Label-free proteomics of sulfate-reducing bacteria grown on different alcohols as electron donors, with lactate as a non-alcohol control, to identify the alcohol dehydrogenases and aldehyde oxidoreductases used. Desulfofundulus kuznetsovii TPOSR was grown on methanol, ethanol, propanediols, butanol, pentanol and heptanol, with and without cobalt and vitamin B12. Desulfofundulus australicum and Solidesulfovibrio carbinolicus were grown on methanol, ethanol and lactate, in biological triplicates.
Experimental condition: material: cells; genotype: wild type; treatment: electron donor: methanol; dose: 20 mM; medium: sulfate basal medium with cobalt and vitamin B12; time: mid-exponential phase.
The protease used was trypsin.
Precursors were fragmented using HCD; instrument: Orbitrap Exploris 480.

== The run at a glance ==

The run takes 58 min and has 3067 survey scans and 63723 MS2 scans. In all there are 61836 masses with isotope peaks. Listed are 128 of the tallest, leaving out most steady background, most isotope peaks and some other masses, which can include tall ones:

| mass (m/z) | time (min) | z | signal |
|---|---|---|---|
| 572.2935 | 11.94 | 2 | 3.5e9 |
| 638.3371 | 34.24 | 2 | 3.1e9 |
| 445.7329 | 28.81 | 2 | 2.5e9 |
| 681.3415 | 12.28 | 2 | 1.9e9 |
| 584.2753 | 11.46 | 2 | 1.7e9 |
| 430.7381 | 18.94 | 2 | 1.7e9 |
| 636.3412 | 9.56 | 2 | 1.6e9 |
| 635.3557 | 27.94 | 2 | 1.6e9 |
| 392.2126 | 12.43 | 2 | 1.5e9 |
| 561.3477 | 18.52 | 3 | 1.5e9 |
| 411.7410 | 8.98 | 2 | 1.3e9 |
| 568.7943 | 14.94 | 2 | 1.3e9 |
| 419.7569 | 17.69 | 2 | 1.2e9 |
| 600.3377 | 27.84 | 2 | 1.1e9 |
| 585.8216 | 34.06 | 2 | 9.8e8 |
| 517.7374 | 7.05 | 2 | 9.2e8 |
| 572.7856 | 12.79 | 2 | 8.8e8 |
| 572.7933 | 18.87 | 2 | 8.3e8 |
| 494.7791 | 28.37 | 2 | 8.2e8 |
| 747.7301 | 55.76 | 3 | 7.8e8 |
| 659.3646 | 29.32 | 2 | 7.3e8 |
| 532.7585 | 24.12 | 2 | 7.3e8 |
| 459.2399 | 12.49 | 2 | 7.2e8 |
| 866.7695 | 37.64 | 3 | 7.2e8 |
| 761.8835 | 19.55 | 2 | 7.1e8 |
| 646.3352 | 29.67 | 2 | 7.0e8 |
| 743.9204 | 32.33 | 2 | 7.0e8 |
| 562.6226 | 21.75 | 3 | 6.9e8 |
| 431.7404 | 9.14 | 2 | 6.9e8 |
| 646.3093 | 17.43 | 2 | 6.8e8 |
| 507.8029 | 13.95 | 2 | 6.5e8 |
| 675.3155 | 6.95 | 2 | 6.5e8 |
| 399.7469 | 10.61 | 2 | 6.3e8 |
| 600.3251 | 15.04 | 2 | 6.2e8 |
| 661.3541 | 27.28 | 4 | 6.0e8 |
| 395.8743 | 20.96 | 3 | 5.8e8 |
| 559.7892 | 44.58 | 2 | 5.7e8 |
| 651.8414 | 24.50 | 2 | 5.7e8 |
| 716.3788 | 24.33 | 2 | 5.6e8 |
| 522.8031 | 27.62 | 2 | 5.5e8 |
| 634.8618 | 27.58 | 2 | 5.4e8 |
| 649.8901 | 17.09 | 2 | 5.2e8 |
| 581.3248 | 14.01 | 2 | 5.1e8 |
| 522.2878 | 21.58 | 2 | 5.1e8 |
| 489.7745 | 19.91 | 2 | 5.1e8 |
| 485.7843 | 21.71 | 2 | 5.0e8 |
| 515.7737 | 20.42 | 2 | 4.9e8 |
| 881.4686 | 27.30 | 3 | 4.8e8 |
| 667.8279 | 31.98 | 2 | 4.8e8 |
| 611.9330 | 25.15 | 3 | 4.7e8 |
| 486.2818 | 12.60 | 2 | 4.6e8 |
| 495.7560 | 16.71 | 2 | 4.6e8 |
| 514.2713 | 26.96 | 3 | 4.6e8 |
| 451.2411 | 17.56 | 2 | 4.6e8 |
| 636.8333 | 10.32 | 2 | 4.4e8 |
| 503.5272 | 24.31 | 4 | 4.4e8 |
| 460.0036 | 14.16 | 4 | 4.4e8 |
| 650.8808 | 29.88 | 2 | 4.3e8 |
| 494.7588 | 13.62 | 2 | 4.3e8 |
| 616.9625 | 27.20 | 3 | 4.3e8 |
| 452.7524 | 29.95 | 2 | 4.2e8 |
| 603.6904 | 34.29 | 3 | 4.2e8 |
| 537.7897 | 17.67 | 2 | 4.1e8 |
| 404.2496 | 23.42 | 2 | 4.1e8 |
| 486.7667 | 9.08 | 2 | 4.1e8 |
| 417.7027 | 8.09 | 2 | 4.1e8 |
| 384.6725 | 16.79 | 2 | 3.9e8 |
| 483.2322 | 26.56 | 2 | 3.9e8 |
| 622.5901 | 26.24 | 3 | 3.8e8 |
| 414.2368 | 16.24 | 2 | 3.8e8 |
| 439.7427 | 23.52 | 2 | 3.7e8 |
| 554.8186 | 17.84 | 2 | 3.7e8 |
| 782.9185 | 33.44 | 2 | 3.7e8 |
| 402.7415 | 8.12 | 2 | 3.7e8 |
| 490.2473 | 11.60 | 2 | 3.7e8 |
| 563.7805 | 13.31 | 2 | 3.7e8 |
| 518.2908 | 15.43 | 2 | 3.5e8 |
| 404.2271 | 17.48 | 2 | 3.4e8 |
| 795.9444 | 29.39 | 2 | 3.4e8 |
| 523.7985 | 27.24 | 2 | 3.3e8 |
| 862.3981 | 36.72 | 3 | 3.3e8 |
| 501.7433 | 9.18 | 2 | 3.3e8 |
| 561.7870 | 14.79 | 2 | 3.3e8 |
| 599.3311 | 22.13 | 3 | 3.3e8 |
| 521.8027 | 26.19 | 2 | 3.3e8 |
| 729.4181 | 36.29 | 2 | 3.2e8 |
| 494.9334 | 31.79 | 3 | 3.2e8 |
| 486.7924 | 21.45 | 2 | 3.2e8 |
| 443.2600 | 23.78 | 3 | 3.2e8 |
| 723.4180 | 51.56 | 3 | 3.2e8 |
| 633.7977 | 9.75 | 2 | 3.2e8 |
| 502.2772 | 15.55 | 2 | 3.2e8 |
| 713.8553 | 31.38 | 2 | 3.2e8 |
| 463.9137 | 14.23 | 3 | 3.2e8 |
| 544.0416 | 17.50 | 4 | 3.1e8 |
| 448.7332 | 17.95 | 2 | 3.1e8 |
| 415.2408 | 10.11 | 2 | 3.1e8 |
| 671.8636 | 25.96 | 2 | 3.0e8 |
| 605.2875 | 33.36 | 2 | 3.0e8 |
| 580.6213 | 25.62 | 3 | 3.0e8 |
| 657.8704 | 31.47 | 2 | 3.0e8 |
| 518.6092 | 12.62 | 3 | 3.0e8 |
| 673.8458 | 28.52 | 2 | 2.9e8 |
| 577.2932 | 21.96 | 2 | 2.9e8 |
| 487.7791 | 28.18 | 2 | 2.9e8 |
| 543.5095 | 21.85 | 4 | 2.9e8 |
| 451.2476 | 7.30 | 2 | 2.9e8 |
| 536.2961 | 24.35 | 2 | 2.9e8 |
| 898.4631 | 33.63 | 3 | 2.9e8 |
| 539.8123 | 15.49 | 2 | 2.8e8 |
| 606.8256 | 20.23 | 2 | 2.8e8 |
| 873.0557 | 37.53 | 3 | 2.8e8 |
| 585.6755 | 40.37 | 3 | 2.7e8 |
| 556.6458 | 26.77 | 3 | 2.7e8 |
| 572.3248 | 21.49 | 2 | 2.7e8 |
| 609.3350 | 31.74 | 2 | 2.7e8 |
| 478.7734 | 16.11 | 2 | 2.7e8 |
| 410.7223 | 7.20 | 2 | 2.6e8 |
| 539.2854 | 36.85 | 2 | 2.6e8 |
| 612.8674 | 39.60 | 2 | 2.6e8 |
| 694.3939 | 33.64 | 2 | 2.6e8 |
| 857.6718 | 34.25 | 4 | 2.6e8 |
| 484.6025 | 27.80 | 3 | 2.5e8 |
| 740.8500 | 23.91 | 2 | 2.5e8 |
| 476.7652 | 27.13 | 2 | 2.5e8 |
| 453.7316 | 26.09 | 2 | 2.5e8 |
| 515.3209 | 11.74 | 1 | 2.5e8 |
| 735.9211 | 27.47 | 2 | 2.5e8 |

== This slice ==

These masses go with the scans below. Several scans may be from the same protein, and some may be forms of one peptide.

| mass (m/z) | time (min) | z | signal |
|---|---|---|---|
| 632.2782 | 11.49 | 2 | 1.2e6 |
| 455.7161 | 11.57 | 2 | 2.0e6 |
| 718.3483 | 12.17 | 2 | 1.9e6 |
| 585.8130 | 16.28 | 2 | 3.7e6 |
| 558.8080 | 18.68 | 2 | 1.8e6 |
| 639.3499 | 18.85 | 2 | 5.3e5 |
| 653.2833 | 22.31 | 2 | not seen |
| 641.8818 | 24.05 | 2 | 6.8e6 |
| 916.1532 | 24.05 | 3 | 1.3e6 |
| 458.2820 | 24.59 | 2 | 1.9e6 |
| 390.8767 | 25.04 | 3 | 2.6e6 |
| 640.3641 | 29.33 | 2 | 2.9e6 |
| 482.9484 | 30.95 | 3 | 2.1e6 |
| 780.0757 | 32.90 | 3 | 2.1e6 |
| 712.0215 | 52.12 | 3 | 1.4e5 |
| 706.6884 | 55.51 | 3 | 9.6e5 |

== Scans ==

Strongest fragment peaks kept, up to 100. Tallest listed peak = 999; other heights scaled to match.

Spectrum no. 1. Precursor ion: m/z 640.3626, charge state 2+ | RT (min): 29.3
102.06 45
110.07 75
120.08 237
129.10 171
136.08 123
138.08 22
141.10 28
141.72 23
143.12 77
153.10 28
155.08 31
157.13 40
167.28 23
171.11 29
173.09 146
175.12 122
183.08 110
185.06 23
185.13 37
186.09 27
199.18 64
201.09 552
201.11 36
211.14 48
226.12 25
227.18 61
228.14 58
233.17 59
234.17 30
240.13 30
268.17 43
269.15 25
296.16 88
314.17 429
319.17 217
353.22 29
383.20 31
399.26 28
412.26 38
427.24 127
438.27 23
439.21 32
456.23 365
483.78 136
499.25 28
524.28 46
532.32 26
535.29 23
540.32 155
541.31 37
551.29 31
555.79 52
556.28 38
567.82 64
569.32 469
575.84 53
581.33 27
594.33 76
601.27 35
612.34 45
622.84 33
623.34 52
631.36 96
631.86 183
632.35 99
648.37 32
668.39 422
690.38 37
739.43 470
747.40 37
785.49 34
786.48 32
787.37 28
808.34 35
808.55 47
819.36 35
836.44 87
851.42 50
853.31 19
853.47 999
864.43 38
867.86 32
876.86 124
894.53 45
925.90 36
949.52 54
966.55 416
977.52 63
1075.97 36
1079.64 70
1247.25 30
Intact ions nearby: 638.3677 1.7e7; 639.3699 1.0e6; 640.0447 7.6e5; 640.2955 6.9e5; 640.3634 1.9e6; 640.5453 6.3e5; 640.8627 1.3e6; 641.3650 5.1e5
Candidates, best first: {"EALLNAVLHGSR": "near certain"}
Identified fragments: 102.06 -> a1 | 110.07 -> H immonium | 143.12 -> AV-CO internal | 157.13 -> AL-CO internal | 171.11 -> AV internal | 173.09 -> a2 | 175.12 -> y1 | 183.08 -> b2-H2O | 185.13 -> AL internal | 186.09 -> NA internal | 199.18 -> LL-CO internal | 201.09 -> b2 | 227.18 -> LL internal | 228.14 -> LN internal | 296.16 -> b3-H2O | 314.17 -> b3 | 319.17 -> y3 | 412.26 -> ALLN internal | 427.24 -> y8 2+ | 439.21 -> y4-NH3 | 456.23 -> y4 | 483.78 -> y9 2+ | 524.28 -> b5-NH3 | 540.32 -> y10 2+ | 569.32 -> y5 | 575.84 -> y11 2+ | 594.33 -> b6-H2O | 612.34 -> b6 | 631.36 -> parent-H2O 2+ | 668.39 -> y6 | 739.43 -> y7 | 836.44 -> y8-NH3 | 853.47 -> y8 | 949.52 -> y9-NH3 | 966.55 -> y9 | 1079.64 -> y10

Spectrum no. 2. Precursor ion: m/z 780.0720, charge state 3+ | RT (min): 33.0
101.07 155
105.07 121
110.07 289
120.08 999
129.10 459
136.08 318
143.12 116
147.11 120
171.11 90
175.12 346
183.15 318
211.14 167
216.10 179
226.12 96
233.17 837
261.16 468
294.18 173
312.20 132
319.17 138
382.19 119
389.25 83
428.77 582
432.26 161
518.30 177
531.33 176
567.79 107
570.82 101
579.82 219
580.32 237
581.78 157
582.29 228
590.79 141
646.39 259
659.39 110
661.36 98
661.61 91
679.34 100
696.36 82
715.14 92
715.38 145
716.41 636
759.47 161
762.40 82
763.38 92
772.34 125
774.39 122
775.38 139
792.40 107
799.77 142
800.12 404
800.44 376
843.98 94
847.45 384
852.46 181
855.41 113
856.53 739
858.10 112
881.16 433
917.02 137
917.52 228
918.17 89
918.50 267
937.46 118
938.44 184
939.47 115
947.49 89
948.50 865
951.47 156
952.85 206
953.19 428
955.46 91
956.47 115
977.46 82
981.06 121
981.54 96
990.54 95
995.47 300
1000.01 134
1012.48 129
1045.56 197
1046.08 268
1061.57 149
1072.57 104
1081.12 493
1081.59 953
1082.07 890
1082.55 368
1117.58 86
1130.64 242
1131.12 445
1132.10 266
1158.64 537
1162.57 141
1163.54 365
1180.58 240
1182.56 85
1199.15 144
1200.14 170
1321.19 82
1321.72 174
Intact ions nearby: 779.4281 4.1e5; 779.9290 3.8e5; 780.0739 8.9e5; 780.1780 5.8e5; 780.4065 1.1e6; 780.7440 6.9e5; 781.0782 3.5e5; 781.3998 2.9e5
Candidates, best first: {"QQGLDHLYGPAPITMGQVIGSR": "near certain"}
Identified fragments: 101.07 -> a1 | 110.07 -> H immonium | 136.08 -> Y immonium | 175.12 -> y1 | 226.12 -> GPA internal | 294.18 -> PIT-H2O internal | 312.20 -> PIT internal | 319.17 -> y3 | 432.26 -> y4 | 531.33 -> y5 | 570.82 -> y11-H2O 2+ | 579.82 -> y11 2+ | 580.32 -> y11 2+ isotope | 581.78 -> b11-H2O 2+ | 582.29 -> b11-NH3 2+ | 590.79 -> b11 2+ | 659.39 -> y6 | 716.41 -> y7 | 774.39 -> parent-NH3 3+ | 775.38 -> b7-NH3 | 792.40 -> b7 | 847.45 -> y8 | 937.46 -> b8-H2O | 938.44 -> b8-NH3 | 947.49 -> y18-H2O 2+ | 948.50 -> y9 | 955.46 -> b8 | 995.47 -> b9-NH3 | 1012.48 -> b9 | 1061.57 -> y10 | 1082.55 -> b21 2+ | 1158.64 -> y11 | 1162.57 -> b11-H2O | 1163.54 -> b11-NH3 | 1180.58 -> b11
Probable co-eluting peptide: FLSQPFHVAEQFTGRPGVYVPLKETIR (4+), giving 261.16 -> b2 | 389.25 -> y3 | 518.30 -> y4 | 646.39 -> y5 | 759.47 -> y6 | 856.53 -> y7

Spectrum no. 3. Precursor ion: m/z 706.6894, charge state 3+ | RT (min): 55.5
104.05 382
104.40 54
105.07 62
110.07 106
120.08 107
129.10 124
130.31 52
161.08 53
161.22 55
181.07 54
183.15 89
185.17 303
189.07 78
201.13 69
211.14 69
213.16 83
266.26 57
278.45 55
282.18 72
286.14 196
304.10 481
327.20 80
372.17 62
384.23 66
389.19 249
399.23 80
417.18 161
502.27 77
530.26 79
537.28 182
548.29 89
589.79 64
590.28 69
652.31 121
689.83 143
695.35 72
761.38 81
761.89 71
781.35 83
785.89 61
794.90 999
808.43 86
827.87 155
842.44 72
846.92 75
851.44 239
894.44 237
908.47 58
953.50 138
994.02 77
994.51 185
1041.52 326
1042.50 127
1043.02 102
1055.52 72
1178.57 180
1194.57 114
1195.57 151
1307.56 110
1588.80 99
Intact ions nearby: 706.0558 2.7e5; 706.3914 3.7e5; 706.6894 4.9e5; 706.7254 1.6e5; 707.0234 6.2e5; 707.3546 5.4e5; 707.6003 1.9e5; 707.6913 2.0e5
Candidates, best first: {"MGDILPLAEHFLEDFSQR": "near certain"}
Identified fragments: 104.05 -> M immonium | 110.07 -> H immonium | 120.08 -> F immonium | 161.08 -> a2 | 183.15 -> LP-CO internal | 189.07 -> b2 | 211.14 -> LP internal | 282.18 -> PLA internal | 286.14 -> GDI internal | 304.10 -> b3 | 389.19 -> a4 | 417.18 -> b4 | 502.27 -> a5 | 530.26 -> b5 | 537.28 -> y4 | 548.29 -> PLAEH internal | 589.79 -> y9 2+ | 590.28 -> y9 2+ isotope | 652.31 -> y5 | 689.83 -> y11 2+ | 781.35 -> y6 | 785.89 -> y13-H2O 2+ | 794.90 -> y13 2+ | 842.44 -> y14-H2O 2+ | 851.44 -> y14 2+ | 894.44 -> y7 | 994.02 -> y17 2+ | 1041.52 -> y8 | 1178.57 -> y9 | 1588.80 -> y13

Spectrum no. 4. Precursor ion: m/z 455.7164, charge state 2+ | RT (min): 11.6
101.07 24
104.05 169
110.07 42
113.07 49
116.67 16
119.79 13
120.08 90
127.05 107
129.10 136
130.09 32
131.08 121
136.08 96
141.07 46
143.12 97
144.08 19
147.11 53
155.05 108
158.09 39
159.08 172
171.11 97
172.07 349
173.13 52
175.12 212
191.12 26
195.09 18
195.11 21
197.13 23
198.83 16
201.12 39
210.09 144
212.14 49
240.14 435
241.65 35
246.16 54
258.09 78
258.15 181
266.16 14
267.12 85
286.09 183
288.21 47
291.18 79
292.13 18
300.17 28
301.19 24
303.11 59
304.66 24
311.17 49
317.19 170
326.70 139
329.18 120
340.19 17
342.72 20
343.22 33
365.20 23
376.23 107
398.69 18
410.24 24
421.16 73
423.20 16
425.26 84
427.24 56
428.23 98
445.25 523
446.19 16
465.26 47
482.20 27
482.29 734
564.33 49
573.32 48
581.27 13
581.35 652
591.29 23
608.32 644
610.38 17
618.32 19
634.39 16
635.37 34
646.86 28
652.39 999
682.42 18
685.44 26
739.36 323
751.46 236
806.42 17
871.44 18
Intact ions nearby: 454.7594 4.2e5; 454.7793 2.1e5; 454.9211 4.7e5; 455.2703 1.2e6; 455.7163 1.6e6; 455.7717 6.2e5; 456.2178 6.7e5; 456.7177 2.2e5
Candidates, best first: {"GNMYQAAR": "near certain"}
Identified fragments: 101.07 -> Q immonium | 104.05 -> M immonium | 136.08 -> Y immonium | 144.08 -> a2 | 155.05 -> b2-NH3 | 158.09 -> y1-NH3 | 172.07 -> b2 | 175.12 -> y1 | 246.16 -> y2 | 286.09 -> b3-NH3 | 300.17 -> y3-NH3 | 303.11 -> b3 | 304.66 -> y5 2+ | 317.19 -> y3 | 427.24 -> y4-H2O | 428.23 -> y4-NH3 | 445.25 -> y4 | 591.29 -> y5-NH3 | 608.32 -> y5 | 739.36 -> y6
Probable co-eluting peptide: GTVAVGHIR (2+), giving 159.08 -> b2 | 258.15 -> b3 | 288.21 -> y2 | 329.18 -> b4 | 425.26 -> y3 | 482.29 -> y4 | 581.35 -> y5 | 652.39 -> y6 | 751.46 -> y7

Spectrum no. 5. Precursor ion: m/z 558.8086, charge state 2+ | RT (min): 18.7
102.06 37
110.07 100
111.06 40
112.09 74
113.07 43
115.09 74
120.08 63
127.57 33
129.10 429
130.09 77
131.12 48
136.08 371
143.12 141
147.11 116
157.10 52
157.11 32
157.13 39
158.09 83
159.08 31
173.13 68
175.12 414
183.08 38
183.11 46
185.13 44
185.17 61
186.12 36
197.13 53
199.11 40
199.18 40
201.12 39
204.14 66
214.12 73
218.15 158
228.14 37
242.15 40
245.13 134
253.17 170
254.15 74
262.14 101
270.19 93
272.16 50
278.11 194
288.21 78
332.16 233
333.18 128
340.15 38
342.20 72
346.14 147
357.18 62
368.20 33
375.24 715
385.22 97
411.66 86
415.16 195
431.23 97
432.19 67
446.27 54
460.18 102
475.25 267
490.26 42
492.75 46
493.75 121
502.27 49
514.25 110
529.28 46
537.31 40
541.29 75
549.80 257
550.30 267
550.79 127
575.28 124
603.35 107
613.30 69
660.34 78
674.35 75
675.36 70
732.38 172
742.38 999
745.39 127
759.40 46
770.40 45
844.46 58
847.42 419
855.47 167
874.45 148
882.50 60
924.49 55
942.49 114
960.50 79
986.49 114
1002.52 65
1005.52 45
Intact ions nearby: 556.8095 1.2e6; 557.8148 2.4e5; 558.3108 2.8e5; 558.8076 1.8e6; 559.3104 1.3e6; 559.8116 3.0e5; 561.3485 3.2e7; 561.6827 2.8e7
Candidates, best first: {"LRDELDLSR": "near certain"}
Identified fragments: 102.06 -> E immonium | 112.09 -> R-NH3 immonium | 158.09 -> y1-NH3 | 173.13 -> LS-CO internal | 175.12 -> y1 | 183.11 -> LS-H2O internal | 201.12 -> LS internal | 245.13 -> y2-NH3 | 253.17 -> b2-NH3 | 270.19 -> b2 | 342.20 -> LDL internal | 368.20 -> b3-NH3 | 375.24 -> y3 | 385.22 -> b3 | 490.26 -> y4 | 493.75 -> y8-NH3 2+ | 502.27 -> y8 2+ | 549.80 -> parent-H2O 2+ | 550.30 -> parent-NH3 2+ | 603.35 -> y5 | 732.38 -> y6 | 742.38 -> b6 | 847.42 -> y7 | 855.47 -> b7 | 924.49 -> b8-H2O | 942.49 -> b8 | 986.49 -> y8-NH3

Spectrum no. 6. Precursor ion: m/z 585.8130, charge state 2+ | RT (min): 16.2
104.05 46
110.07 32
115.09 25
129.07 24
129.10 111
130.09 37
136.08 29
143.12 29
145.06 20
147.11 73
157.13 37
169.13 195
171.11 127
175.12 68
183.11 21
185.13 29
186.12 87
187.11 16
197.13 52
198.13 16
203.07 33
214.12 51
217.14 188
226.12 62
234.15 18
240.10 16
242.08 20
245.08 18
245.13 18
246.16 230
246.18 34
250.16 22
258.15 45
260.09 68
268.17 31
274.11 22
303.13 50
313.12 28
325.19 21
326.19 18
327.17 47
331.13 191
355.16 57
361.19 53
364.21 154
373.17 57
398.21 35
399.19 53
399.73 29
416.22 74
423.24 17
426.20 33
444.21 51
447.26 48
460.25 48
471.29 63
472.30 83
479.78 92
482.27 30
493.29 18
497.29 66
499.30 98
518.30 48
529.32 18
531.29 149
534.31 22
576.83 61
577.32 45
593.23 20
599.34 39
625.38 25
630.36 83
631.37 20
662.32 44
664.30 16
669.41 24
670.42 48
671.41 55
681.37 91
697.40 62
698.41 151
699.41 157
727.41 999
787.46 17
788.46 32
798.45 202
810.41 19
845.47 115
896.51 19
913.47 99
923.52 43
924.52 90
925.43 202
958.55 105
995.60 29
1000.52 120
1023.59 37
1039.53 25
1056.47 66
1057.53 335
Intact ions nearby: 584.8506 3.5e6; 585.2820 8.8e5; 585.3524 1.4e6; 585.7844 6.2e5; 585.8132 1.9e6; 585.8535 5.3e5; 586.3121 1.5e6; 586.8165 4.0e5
Candidates, best first: {"IGSDAPVAVDAR": "near certain"}
Identified fragments: 143.12 -> a2 | 145.06 -> GS internal | 169.13 -> PV-CO internal | 171.11 -> b2 | 175.12 -> y1 | 197.13 -> PV internal | 203.07 -> SD internal | 242.08 -> GSD-H2O internal | 246.16 -> y2 | 258.15 -> b3 | 260.09 -> GSD internal | 268.17 -> APV internal | 274.11 -> SDA internal | 331.13 -> GSDA internal | 355.16 -> b4-H2O | 361.19 -> y3 | 364.21 -> y7 2+ | 373.17 -> b4 | 399.73 -> y8 2+ | 416.22 -> a5 | 426.20 -> b5-H2O | 444.21 -> b5 | 460.25 -> y4 | 482.27 -> PVAVD internal | 531.29 -> y5 | 630.36 -> y6 | 727.41 -> y7 | 798.45 -> y8 | 913.47 -> y9 | 1000.52 -> y10 | 1039.53 -> y11-H2O | 1057.53 -> y11
Probable co-eluting peptide: IMDEYAGGVSK (2+), giving 147.11 -> y1 | 234.15 -> y2 | 245.13 -> b2 | 447.26 -> y5 | 518.30 -> y6 | 810.41 -> y8 | 925.43 -> y9 | 1056.47 -> y10

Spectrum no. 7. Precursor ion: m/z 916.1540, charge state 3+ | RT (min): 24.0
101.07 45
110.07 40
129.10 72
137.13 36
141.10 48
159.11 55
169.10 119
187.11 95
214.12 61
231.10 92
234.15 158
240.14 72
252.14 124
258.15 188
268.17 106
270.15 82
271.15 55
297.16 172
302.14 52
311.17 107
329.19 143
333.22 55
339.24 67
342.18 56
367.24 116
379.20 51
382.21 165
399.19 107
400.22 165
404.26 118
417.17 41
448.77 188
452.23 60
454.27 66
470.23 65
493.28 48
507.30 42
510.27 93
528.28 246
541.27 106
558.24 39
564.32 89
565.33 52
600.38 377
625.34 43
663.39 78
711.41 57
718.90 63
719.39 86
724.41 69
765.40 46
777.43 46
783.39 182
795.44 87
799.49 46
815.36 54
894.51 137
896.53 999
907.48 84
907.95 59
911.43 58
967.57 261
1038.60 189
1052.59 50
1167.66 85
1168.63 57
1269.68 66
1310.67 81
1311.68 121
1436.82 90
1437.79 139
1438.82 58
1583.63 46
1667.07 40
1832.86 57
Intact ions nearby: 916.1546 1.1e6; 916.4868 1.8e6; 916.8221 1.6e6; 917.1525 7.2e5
Candidates, best first: {"SVAAAQPVAVSAEEPATEAAPAQPVAVSK": "near certain"}
Identified fragments: 101.07 -> Q immonium | 129.10 -> y1-H2O | 159.11 -> a2 | 169.10 -> b2-H2O | 187.11 -> b2 | 214.12 -> AAA internal | 231.10 -> TE internal | 234.15 -> y2 | 240.14 -> b3-H2O | 252.14 -> PAT-H2O internal | 258.15 -> b3 | 268.17 -> PVA internal | 270.15 -> PAT internal | 297.16 -> AQP internal | 302.14 -> ATE internal | 311.17 -> b4-H2O | 329.19 -> b4 | 333.22 -> y3 | 342.18 -> AAAQ internal | 367.24 -> PVAV internal | 382.21 -> b5-H2O | 399.19 -> EPAT internal | 400.22 -> b5 | 404.26 -> y4 | 448.77 -> y9 2+ | 454.27 -> PVAVS internal | 470.23 -> PATEA internal | 493.28 -> PAQPV internal | 510.27 -> b6-H2O | 528.28 -> b6 | 541.27 -> PATEAA internal | 564.32 -> PAQPVA internal | 600.38 -> y6 | 625.34 -> b7 | 711.41 -> y7-NH3 | 718.90 -> y15 2+ | 724.41 -> b8 | 777.43 -> b9-H2O | 795.44 -> b9 | 894.51 -> b10 | 896.53 -> y9 | 967.57 -> y10 | 1038.60 -> y11 | 1052.59 -> b12 | 1167.66 -> y12 | 1310.67 -> b14 | 1311.68 -> b14 isotope

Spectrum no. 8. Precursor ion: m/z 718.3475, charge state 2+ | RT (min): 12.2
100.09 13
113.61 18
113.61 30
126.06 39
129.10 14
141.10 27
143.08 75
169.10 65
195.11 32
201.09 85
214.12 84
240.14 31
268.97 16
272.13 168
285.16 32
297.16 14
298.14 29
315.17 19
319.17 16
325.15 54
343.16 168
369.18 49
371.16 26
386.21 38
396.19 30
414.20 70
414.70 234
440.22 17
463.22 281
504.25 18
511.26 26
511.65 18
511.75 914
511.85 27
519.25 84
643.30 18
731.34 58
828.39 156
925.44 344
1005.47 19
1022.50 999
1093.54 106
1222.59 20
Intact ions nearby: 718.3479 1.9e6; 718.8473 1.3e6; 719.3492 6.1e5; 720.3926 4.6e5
Candidates, best first: {"AAAEAPPPPDAESGR": "near certain"}
Identified fragments: 141.10 -> AP-CO internal | 143.08 -> b2 | 169.10 -> AP internal | 195.11 -> PP internal | 201.09 -> AE internal | 214.12 -> b3 | 272.13 -> AAE internal | 298.14 -> EAP internal | 315.17 -> a4 | 319.17 -> y3 | 325.15 -> b4-H2O | 343.16 -> b4 | 369.18 -> AEAP internal | 386.21 -> a5 | 396.19 -> b5-H2O | 414.20 -> b5 | 414.70 -> y8 2+ | 463.22 -> y9 2+ | 511.26 -> b6 | 511.75 -> y10 2+ | 519.25 -> y5 | 731.34 -> y7 | 828.39 -> y8 | 925.44 -> y9 | 1005.47 -> y10-NH3 | 1022.50 -> y10 | 1093.54 -> y11

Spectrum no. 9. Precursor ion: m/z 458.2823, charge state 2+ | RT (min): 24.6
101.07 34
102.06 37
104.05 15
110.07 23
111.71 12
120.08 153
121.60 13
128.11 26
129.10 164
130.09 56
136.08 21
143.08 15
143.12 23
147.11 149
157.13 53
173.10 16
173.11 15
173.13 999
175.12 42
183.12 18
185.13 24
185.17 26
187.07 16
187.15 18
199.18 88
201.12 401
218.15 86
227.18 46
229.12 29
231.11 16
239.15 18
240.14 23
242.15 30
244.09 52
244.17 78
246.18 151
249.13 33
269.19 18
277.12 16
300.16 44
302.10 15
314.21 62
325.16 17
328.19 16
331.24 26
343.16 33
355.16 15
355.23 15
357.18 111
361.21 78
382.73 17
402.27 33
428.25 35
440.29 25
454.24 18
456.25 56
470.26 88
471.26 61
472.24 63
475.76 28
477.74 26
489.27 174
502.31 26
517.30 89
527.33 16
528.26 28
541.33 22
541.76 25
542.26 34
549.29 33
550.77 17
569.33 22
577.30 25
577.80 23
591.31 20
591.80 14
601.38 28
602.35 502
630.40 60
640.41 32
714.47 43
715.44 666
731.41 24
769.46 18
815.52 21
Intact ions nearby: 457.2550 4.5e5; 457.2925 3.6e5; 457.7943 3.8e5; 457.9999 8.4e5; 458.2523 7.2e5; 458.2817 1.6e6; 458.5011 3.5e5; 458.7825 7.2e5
Candidates, best first: {"SLILQDVK": "very likely"}
Identified fragments: 101.07 -> Q immonium | 129.10 -> y1-H2O | 130.09 -> y1-NH3 | 147.11 -> y1 | 173.13 -> a2 | 183.12 -> b2-H2O | 199.18 -> LI-CO internal | 201.12 -> b2 | 227.18 -> LI internal | 242.15 -> LQ internal | 244.09 -> QD internal | 246.18 -> y2 | 314.21 -> b3 | 343.16 -> QDV internal | 355.23 -> ILQ internal | 357.18 -> LQD internal | 361.21 -> y3 | 456.25 -> LQDV internal | 470.26 -> ILQD internal | 471.26 -> y4-H2O | 472.24 -> y4-NH3 | 489.27 -> y4 | 602.35 -> y5 | 715.44 -> y6

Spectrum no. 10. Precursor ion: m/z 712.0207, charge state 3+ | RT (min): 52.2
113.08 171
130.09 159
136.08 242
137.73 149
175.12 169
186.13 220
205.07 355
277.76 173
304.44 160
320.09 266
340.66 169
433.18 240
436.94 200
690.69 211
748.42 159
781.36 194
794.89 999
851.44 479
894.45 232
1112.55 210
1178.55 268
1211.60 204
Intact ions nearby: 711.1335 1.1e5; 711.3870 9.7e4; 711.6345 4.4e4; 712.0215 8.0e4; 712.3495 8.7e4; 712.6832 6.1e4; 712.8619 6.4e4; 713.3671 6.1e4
Compared with scan 3, this peptide measures about 15.99 Da heavier. Shared peaks include scan 3's y6, y7, y9, y13 2+ and y14 2+. Moved by the same mass: that scan's b2 to 205.07, b3 to 320.09, b4 to 433.18.
Candidates, best first: {"M[Oxidation]GDILPLAEHFLEDFSQR": "very likely"}
Identified fragments: 175.12 -> y1 | 205.07 -> b2 | 320.09 -> b3 | 433.18 -> b4 | 690.69 -> parent-CH4SO 3+ | 781.36 -> y6 | 794.89 -> y13 2+ | 851.44 -> y14 2+ | 894.45 -> y7 | 1178.55 -> y9

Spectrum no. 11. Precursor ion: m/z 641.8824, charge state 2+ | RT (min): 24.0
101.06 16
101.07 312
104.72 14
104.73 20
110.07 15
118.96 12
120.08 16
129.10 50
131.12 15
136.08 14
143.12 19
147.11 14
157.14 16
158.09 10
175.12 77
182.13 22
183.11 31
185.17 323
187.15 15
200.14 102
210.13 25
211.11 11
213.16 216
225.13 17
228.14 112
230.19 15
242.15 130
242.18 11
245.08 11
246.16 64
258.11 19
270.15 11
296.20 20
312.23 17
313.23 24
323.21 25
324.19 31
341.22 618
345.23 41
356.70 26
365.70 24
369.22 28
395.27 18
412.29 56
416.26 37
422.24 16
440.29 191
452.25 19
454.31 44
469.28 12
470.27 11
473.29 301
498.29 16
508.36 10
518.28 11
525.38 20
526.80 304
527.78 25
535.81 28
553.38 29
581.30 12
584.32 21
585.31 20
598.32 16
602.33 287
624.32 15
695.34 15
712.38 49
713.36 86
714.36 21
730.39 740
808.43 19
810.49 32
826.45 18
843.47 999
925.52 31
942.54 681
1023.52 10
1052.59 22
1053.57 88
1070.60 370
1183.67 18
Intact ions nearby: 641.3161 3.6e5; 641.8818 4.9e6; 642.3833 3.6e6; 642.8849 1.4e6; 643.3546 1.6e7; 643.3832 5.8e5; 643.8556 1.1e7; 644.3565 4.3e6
Candidates, best first: {"VLQVIQEGAVAR": "near certain"}
Identified fragments: 101.07 -> Q immonium | 158.09 -> y1-NH3 | 175.12 -> y1 | 185.17 -> a2 | 200.14 -> QV-CO internal | 213.16 -> b2 | 228.14 -> QV internal | 242.15 -> LQ internal | 246.16 -> y2 | 258.11 -> QE internal | 313.23 -> a3 | 323.21 -> b3-H2O | 324.19 -> b3-NH3 | 341.22 -> b3 | 345.23 -> y3 | 356.70 -> y7-H2O 2+ | 365.70 -> y7 2+ | 412.29 -> a4 | 416.26 -> y4 | 422.24 -> y8 2+ | 440.29 -> b4 | 454.31 -> LQVI internal | 469.28 -> QVIQ internal | 470.27 -> VIQE internal | 473.29 -> y5 | 525.38 -> a5 | 526.80 -> y10-H2O 2+ | 535.81 -> y10 2+ | 553.38 -> b5 | 584.32 -> y6-H2O | 602.33 -> y6 | 712.38 -> y7-H2O | 713.36 -> y7-NH3 | 730.39 -> y7 | 826.45 -> y8-NH3 | 843.47 -> y8 | 942.54 -> y9 | 1052.59 -> y10-H2O | 1053.57 -> y10-NH3 | 1070.60 -> y10

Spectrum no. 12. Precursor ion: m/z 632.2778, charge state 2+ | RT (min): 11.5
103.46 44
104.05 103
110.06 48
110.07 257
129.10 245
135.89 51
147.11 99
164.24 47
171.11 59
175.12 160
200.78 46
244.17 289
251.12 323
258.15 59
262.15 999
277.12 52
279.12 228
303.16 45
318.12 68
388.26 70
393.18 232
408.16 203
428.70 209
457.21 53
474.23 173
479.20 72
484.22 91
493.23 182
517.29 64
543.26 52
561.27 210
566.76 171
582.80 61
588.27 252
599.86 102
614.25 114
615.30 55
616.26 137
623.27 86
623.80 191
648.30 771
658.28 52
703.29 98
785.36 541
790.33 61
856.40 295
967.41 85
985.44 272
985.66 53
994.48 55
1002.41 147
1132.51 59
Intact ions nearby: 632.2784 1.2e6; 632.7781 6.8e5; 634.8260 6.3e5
Candidates, best first: {"MFEAHSSPDSR": "near certain"}
Identified fragments: 104.05 -> M immonium | 110.07 -> H immonium | 175.12 -> y1 | 251.12 -> a2 | 262.15 -> y2 | 277.12 -> FE internal | 279.12 -> b2 | 393.18 -> y7 2+ | 408.16 -> b3 | 428.70 -> y8 2+ | 457.21 -> y4-NH3 | 474.23 -> y4 | 479.20 -> b4 | 484.22 -> y9-H2O 2+ | 493.23 -> y9 2+ | 543.26 -> y5-H2O | 561.27 -> y5 | 566.76 -> y10 2+ | 616.26 -> b5 | 623.27 -> parent-H2O 2+ | 648.30 -> y6 | 703.29 -> b6 | 785.36 -> y7 | 790.33 -> b7 | 856.40 -> y8 | 967.41 -> y9-H2O | 985.44 -> y9 | 1002.41 -> b9 | 1132.51 -> y10

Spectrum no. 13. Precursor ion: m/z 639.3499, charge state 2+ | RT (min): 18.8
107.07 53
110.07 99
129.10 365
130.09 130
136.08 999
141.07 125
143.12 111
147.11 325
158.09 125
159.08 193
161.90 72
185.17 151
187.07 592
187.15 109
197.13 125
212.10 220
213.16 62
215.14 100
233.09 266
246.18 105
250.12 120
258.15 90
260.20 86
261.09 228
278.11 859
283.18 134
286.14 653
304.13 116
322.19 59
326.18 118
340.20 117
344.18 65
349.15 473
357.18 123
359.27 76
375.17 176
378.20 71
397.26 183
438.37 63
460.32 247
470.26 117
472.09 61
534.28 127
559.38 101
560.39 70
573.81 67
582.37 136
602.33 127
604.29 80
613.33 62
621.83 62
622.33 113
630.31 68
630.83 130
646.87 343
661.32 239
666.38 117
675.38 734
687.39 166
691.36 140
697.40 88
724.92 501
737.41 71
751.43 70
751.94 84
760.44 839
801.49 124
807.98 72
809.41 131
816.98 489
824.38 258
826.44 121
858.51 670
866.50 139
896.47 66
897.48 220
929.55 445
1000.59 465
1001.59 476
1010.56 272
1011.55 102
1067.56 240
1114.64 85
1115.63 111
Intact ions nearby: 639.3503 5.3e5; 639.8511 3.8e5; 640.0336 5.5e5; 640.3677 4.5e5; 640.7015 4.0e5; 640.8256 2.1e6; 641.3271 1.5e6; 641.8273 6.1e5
Candidates, best first: {"YNAAGNQVTLVK": "near certain"}
Identified fragments: 129.10 -> y1-H2O | 130.09 -> y1-NH3 | 136.08 -> Y immonium | 147.11 -> y1 | 246.18 -> y2 | 250.12 -> a2 | 261.09 -> b2-NH3 | 278.11 -> b2 | 349.15 -> b3 | 359.27 -> y3 | 460.32 -> y4 | 630.83 -> parent-NH3 2+ | 801.49 -> y7 | 858.51 -> y8 | 929.55 -> y9 | 1000.59 -> y10 | 1001.59 -> y10 isotope | 1114.64 -> y11
Probable co-eluting peptide: GEVIAVGPGKLAEDGKHLK (3+), giving 187.07 -> b2 | 260.20 -> y2 | 286.14 -> b3 | 397.26 -> y3 | 470.26 -> b5 | 582.37 -> y5 | 697.40 -> y6 | 826.44 -> y7 | 897.48 -> y8 | 1010.56 -> y9

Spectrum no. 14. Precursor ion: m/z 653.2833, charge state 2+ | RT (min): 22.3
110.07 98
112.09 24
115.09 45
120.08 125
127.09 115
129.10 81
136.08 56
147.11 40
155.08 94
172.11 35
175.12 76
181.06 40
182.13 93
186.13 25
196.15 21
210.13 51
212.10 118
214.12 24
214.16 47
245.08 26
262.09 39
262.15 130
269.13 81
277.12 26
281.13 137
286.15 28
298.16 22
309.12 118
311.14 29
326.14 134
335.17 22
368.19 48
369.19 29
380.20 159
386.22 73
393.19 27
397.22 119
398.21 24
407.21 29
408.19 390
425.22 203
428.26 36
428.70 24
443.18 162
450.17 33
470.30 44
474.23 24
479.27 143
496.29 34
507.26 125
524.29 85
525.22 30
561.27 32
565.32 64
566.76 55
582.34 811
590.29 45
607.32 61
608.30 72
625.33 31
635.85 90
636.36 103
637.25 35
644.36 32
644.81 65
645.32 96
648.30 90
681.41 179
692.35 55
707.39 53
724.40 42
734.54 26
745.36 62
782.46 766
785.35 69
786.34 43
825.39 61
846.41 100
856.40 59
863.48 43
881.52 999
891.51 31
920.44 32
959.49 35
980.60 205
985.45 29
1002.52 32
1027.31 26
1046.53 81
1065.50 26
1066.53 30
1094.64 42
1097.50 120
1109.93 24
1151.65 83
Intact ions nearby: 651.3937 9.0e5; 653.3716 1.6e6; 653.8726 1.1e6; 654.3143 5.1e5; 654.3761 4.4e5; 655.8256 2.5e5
Against scan 12, the neutral mass is about 42.01 Da heavier. The peaks in common include scan 12's y5, y6, y7, y7 2+, y8, y8 2+, y9 and y10 2+. Shifted by that mass: scan 12's b3 to 450.17.
Candidates, best first: {"[Acetyl]-MFEAHSSPDSR": "very likely"}
Identified fragments: 110.07 -> H immonium | 112.09 -> R-NH3 immonium | 120.08 -> F immonium | 175.12 -> y1 | 262.15 -> y2 | 393.19 -> y7 2+ | 428.70 -> y8 2+ | 450.17 -> b3 | 474.23 -> y4 | 561.27 -> y5 | 566.76 -> y10 2+ | 648.30 -> y6 | 785.35 -> y7 | 856.40 -> y8 | 985.45 -> y9
Probable co-eluting peptide: GPGNVVTVPVGPGR (2+), giving 155.08 -> b2 | 212.10 -> b3 | 386.22 -> y4 | 425.22 -> b5 | 524.29 -> b6 | 582.34 -> y6 | 681.41 -> y7 | 724.40 -> b8 | 782.46 -> y8 | 881.52 -> y9 | 980.60 -> y10 | 1094.64 -> y11

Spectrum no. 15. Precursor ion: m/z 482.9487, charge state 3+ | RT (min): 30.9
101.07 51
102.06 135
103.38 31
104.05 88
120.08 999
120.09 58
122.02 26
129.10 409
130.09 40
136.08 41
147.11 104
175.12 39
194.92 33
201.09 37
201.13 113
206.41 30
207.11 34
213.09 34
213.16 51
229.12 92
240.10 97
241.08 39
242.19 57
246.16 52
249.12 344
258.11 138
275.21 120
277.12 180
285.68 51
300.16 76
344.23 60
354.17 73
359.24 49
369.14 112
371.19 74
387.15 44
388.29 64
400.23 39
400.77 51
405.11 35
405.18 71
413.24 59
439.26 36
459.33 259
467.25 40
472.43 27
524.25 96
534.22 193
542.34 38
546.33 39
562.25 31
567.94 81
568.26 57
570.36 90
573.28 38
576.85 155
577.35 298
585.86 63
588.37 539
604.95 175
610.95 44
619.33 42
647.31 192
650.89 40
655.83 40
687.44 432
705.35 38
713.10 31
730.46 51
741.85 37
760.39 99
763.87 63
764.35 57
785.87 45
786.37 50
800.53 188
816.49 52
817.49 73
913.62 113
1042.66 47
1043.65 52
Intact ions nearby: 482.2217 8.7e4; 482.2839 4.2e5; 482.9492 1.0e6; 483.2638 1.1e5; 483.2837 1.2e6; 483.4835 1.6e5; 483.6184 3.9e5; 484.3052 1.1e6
Candidates, best first: {"FEQELLVEALKK": "near certain"}
Identified fragments: 101.07 -> Q immonium | 102.06 -> E immonium | 120.08 -> F immonium | 129.10 -> y1-H2O | 130.09 -> y1-NH3 | 147.11 -> y1 | 201.09 -> EA internal | 201.13 -> VE-CO internal | 213.16 -> LV internal | 229.12 -> VE internal | 240.10 -> EQ-H2O internal | 242.19 -> LK internal | 249.12 -> a2 | 258.11 -> EQ internal | 275.21 -> y2 | 277.12 -> b2 | 285.68 -> y5-H2O 2+ | 300.16 -> VEA internal | 344.23 -> y6 2+ | 369.14 -> EQE-H2O internal | 371.19 -> QEL internal | 387.15 -> EQE internal | 388.29 -> y3 | 400.77 -> y7 2+ | 405.18 -> b3 | 413.24 -> LVEA internal | 459.33 -> y4 | 534.22 -> b4 | 570.36 -> y5-H2O | 577.35 -> y10-NH3 2+ | 585.86 -> y10 2+ | 588.37 -> y5 | 647.31 -> b5 | 687.44 -> y6 | 760.39 -> b6 | 800.53 -> y7 | 913.62 -> y8 | 1042.66 -> y9 | 1043.65 -> y9 isotope

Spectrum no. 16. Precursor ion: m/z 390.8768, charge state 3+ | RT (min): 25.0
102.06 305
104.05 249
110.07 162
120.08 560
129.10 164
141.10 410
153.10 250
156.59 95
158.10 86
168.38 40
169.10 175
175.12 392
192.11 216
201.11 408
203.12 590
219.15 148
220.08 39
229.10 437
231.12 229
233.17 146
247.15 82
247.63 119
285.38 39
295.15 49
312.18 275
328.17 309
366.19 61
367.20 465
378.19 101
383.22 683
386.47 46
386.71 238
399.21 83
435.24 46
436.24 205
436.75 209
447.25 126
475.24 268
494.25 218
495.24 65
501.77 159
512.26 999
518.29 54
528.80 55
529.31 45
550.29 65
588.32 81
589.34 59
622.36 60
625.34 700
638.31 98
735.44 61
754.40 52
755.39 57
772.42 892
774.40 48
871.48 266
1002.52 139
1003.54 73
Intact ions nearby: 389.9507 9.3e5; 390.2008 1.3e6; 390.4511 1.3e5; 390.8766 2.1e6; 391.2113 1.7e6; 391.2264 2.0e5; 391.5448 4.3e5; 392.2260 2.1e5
Candidates, best first: {"APMVFLEAHR": "near certain"}
Identified fragments: 102.06 -> E immonium | 104.05 -> M immonium | 110.07 -> H immonium | 120.08 -> F immonium | 141.10 -> a2 | 156.59 -> y2 2+ | 169.10 -> b2 | 175.12 -> y1 | 192.11 -> y3 2+ | 201.11 -> PM-CO internal | 203.12 -> MV-CO internal | 219.15 -> VF-CO internal | 229.10 -> PM internal | 231.12 -> MV internal | 247.15 -> VF internal | 247.63 -> y4-H2O 2+ | 295.15 -> y2-NH3 | 312.18 -> y2 | 328.17 -> PMV internal | 366.19 -> y3-NH3 | 367.20 -> y9 3+ | 378.19 -> MVF internal | 383.22 -> y3 | 386.71 -> y6 2+ | 399.21 -> b4 | 436.24 -> y7 2+ | 475.24 -> PMVF internal | 494.25 -> y4-H2O | 495.24 -> y4-NH3 | 501.77 -> y8 2+ | 512.26 -> y4 | 550.29 -> y9 2+ | 588.32 -> PMVFL internal | 625.34 -> y5 | 754.40 -> y6-H2O | 755.39 -> y6-NH3 | 772.42 -> y6 | 871.48 -> y7 | 1002.52 -> y8

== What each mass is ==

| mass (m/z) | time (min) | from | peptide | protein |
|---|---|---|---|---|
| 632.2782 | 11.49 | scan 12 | MFEAHSSPDSR | Anti-anti-sigma factor (A0A4P6HI31) |
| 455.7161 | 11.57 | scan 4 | GNMYQAAR | Fis family transcriptional regulator (A0A4P6HPF9) |
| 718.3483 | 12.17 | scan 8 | AAAEAPPPPDAESGR | Anti-anti-sigma factor (A0A4P6HI31) |
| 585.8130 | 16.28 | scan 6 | IGSDAPVAVDAR | Fis family transcriptional regulator (A0A4P6HPF9) |
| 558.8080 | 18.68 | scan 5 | LRDELDLSR | Fis family transcriptional regulator (A0A4P6HPF9) |
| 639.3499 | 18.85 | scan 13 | YNAAGNQVTLVK | Anti-anti-sigma factor (A0A4P6HI31) |
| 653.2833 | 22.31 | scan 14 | [Acetyl]-MFEAHSSPDSR | Anti-anti-sigma factor (A0A4P6HI31) |
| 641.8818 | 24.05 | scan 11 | VLQVIQEGAVAR | Fis family transcriptional regulator (A0A4P6HPF9) |
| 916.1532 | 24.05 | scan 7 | SVAAAQPVAVSAEEPATEAAPAQPVAVSK | Fis family transcriptional regulator (A0A4P6HPF9) |
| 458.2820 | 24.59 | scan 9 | SLILQDVK | Fis family transcriptional regulator (A0A4P6HPF9) |
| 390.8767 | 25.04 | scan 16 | APMVFLEAHR | Fis family transcriptional regulator (A0A4P6HPF9) |
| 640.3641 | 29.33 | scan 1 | EALLNAVLHGSR | Anti-anti-sigma factor (A0A4P6HI31) |
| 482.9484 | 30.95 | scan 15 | FEQELLVEALKK | Fis family transcriptional regulator (A0A4P6HPF9) |
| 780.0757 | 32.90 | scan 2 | QQGLDHLYGPAPITMGQVIGSR | Fis family transcriptional regulator (A0A4P6HPF9) |
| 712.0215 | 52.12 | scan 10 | M[Oxidation]GDILPLAEHFLEDFSQR | Fis family transcriptional regulator (A0A4P6HPF9) |
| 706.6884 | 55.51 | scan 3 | MGDILPLAEHFLEDFSQR | Fis family transcriptional regulator (A0A4P6HPF9) |

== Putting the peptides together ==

- Scans 1, 8, 12, 13 and 14: 4 peptides of Anti-anti-sigma factor (C3Y92_01655, A0A4P6HI31, Solidesulfovibrio carbinolicus). These scans cover residues 1-11, 51-62, 95-109 and 123-134 of its 259 residues.
- Scans 2, 3, 4, 5, 6, 7, 9, 10, 11, 15 and 16: 10 peptides of Fis family transcriptional regulator (C3Y92_12350, A0A4P6HPF9, Solidesulfovibrio carbinolicus). These scans cover residues 73-94, 96-103, 157-166, 183-191, 193-221, 328-351, 391-408, 482-493 and 496-503 of its 532 residues.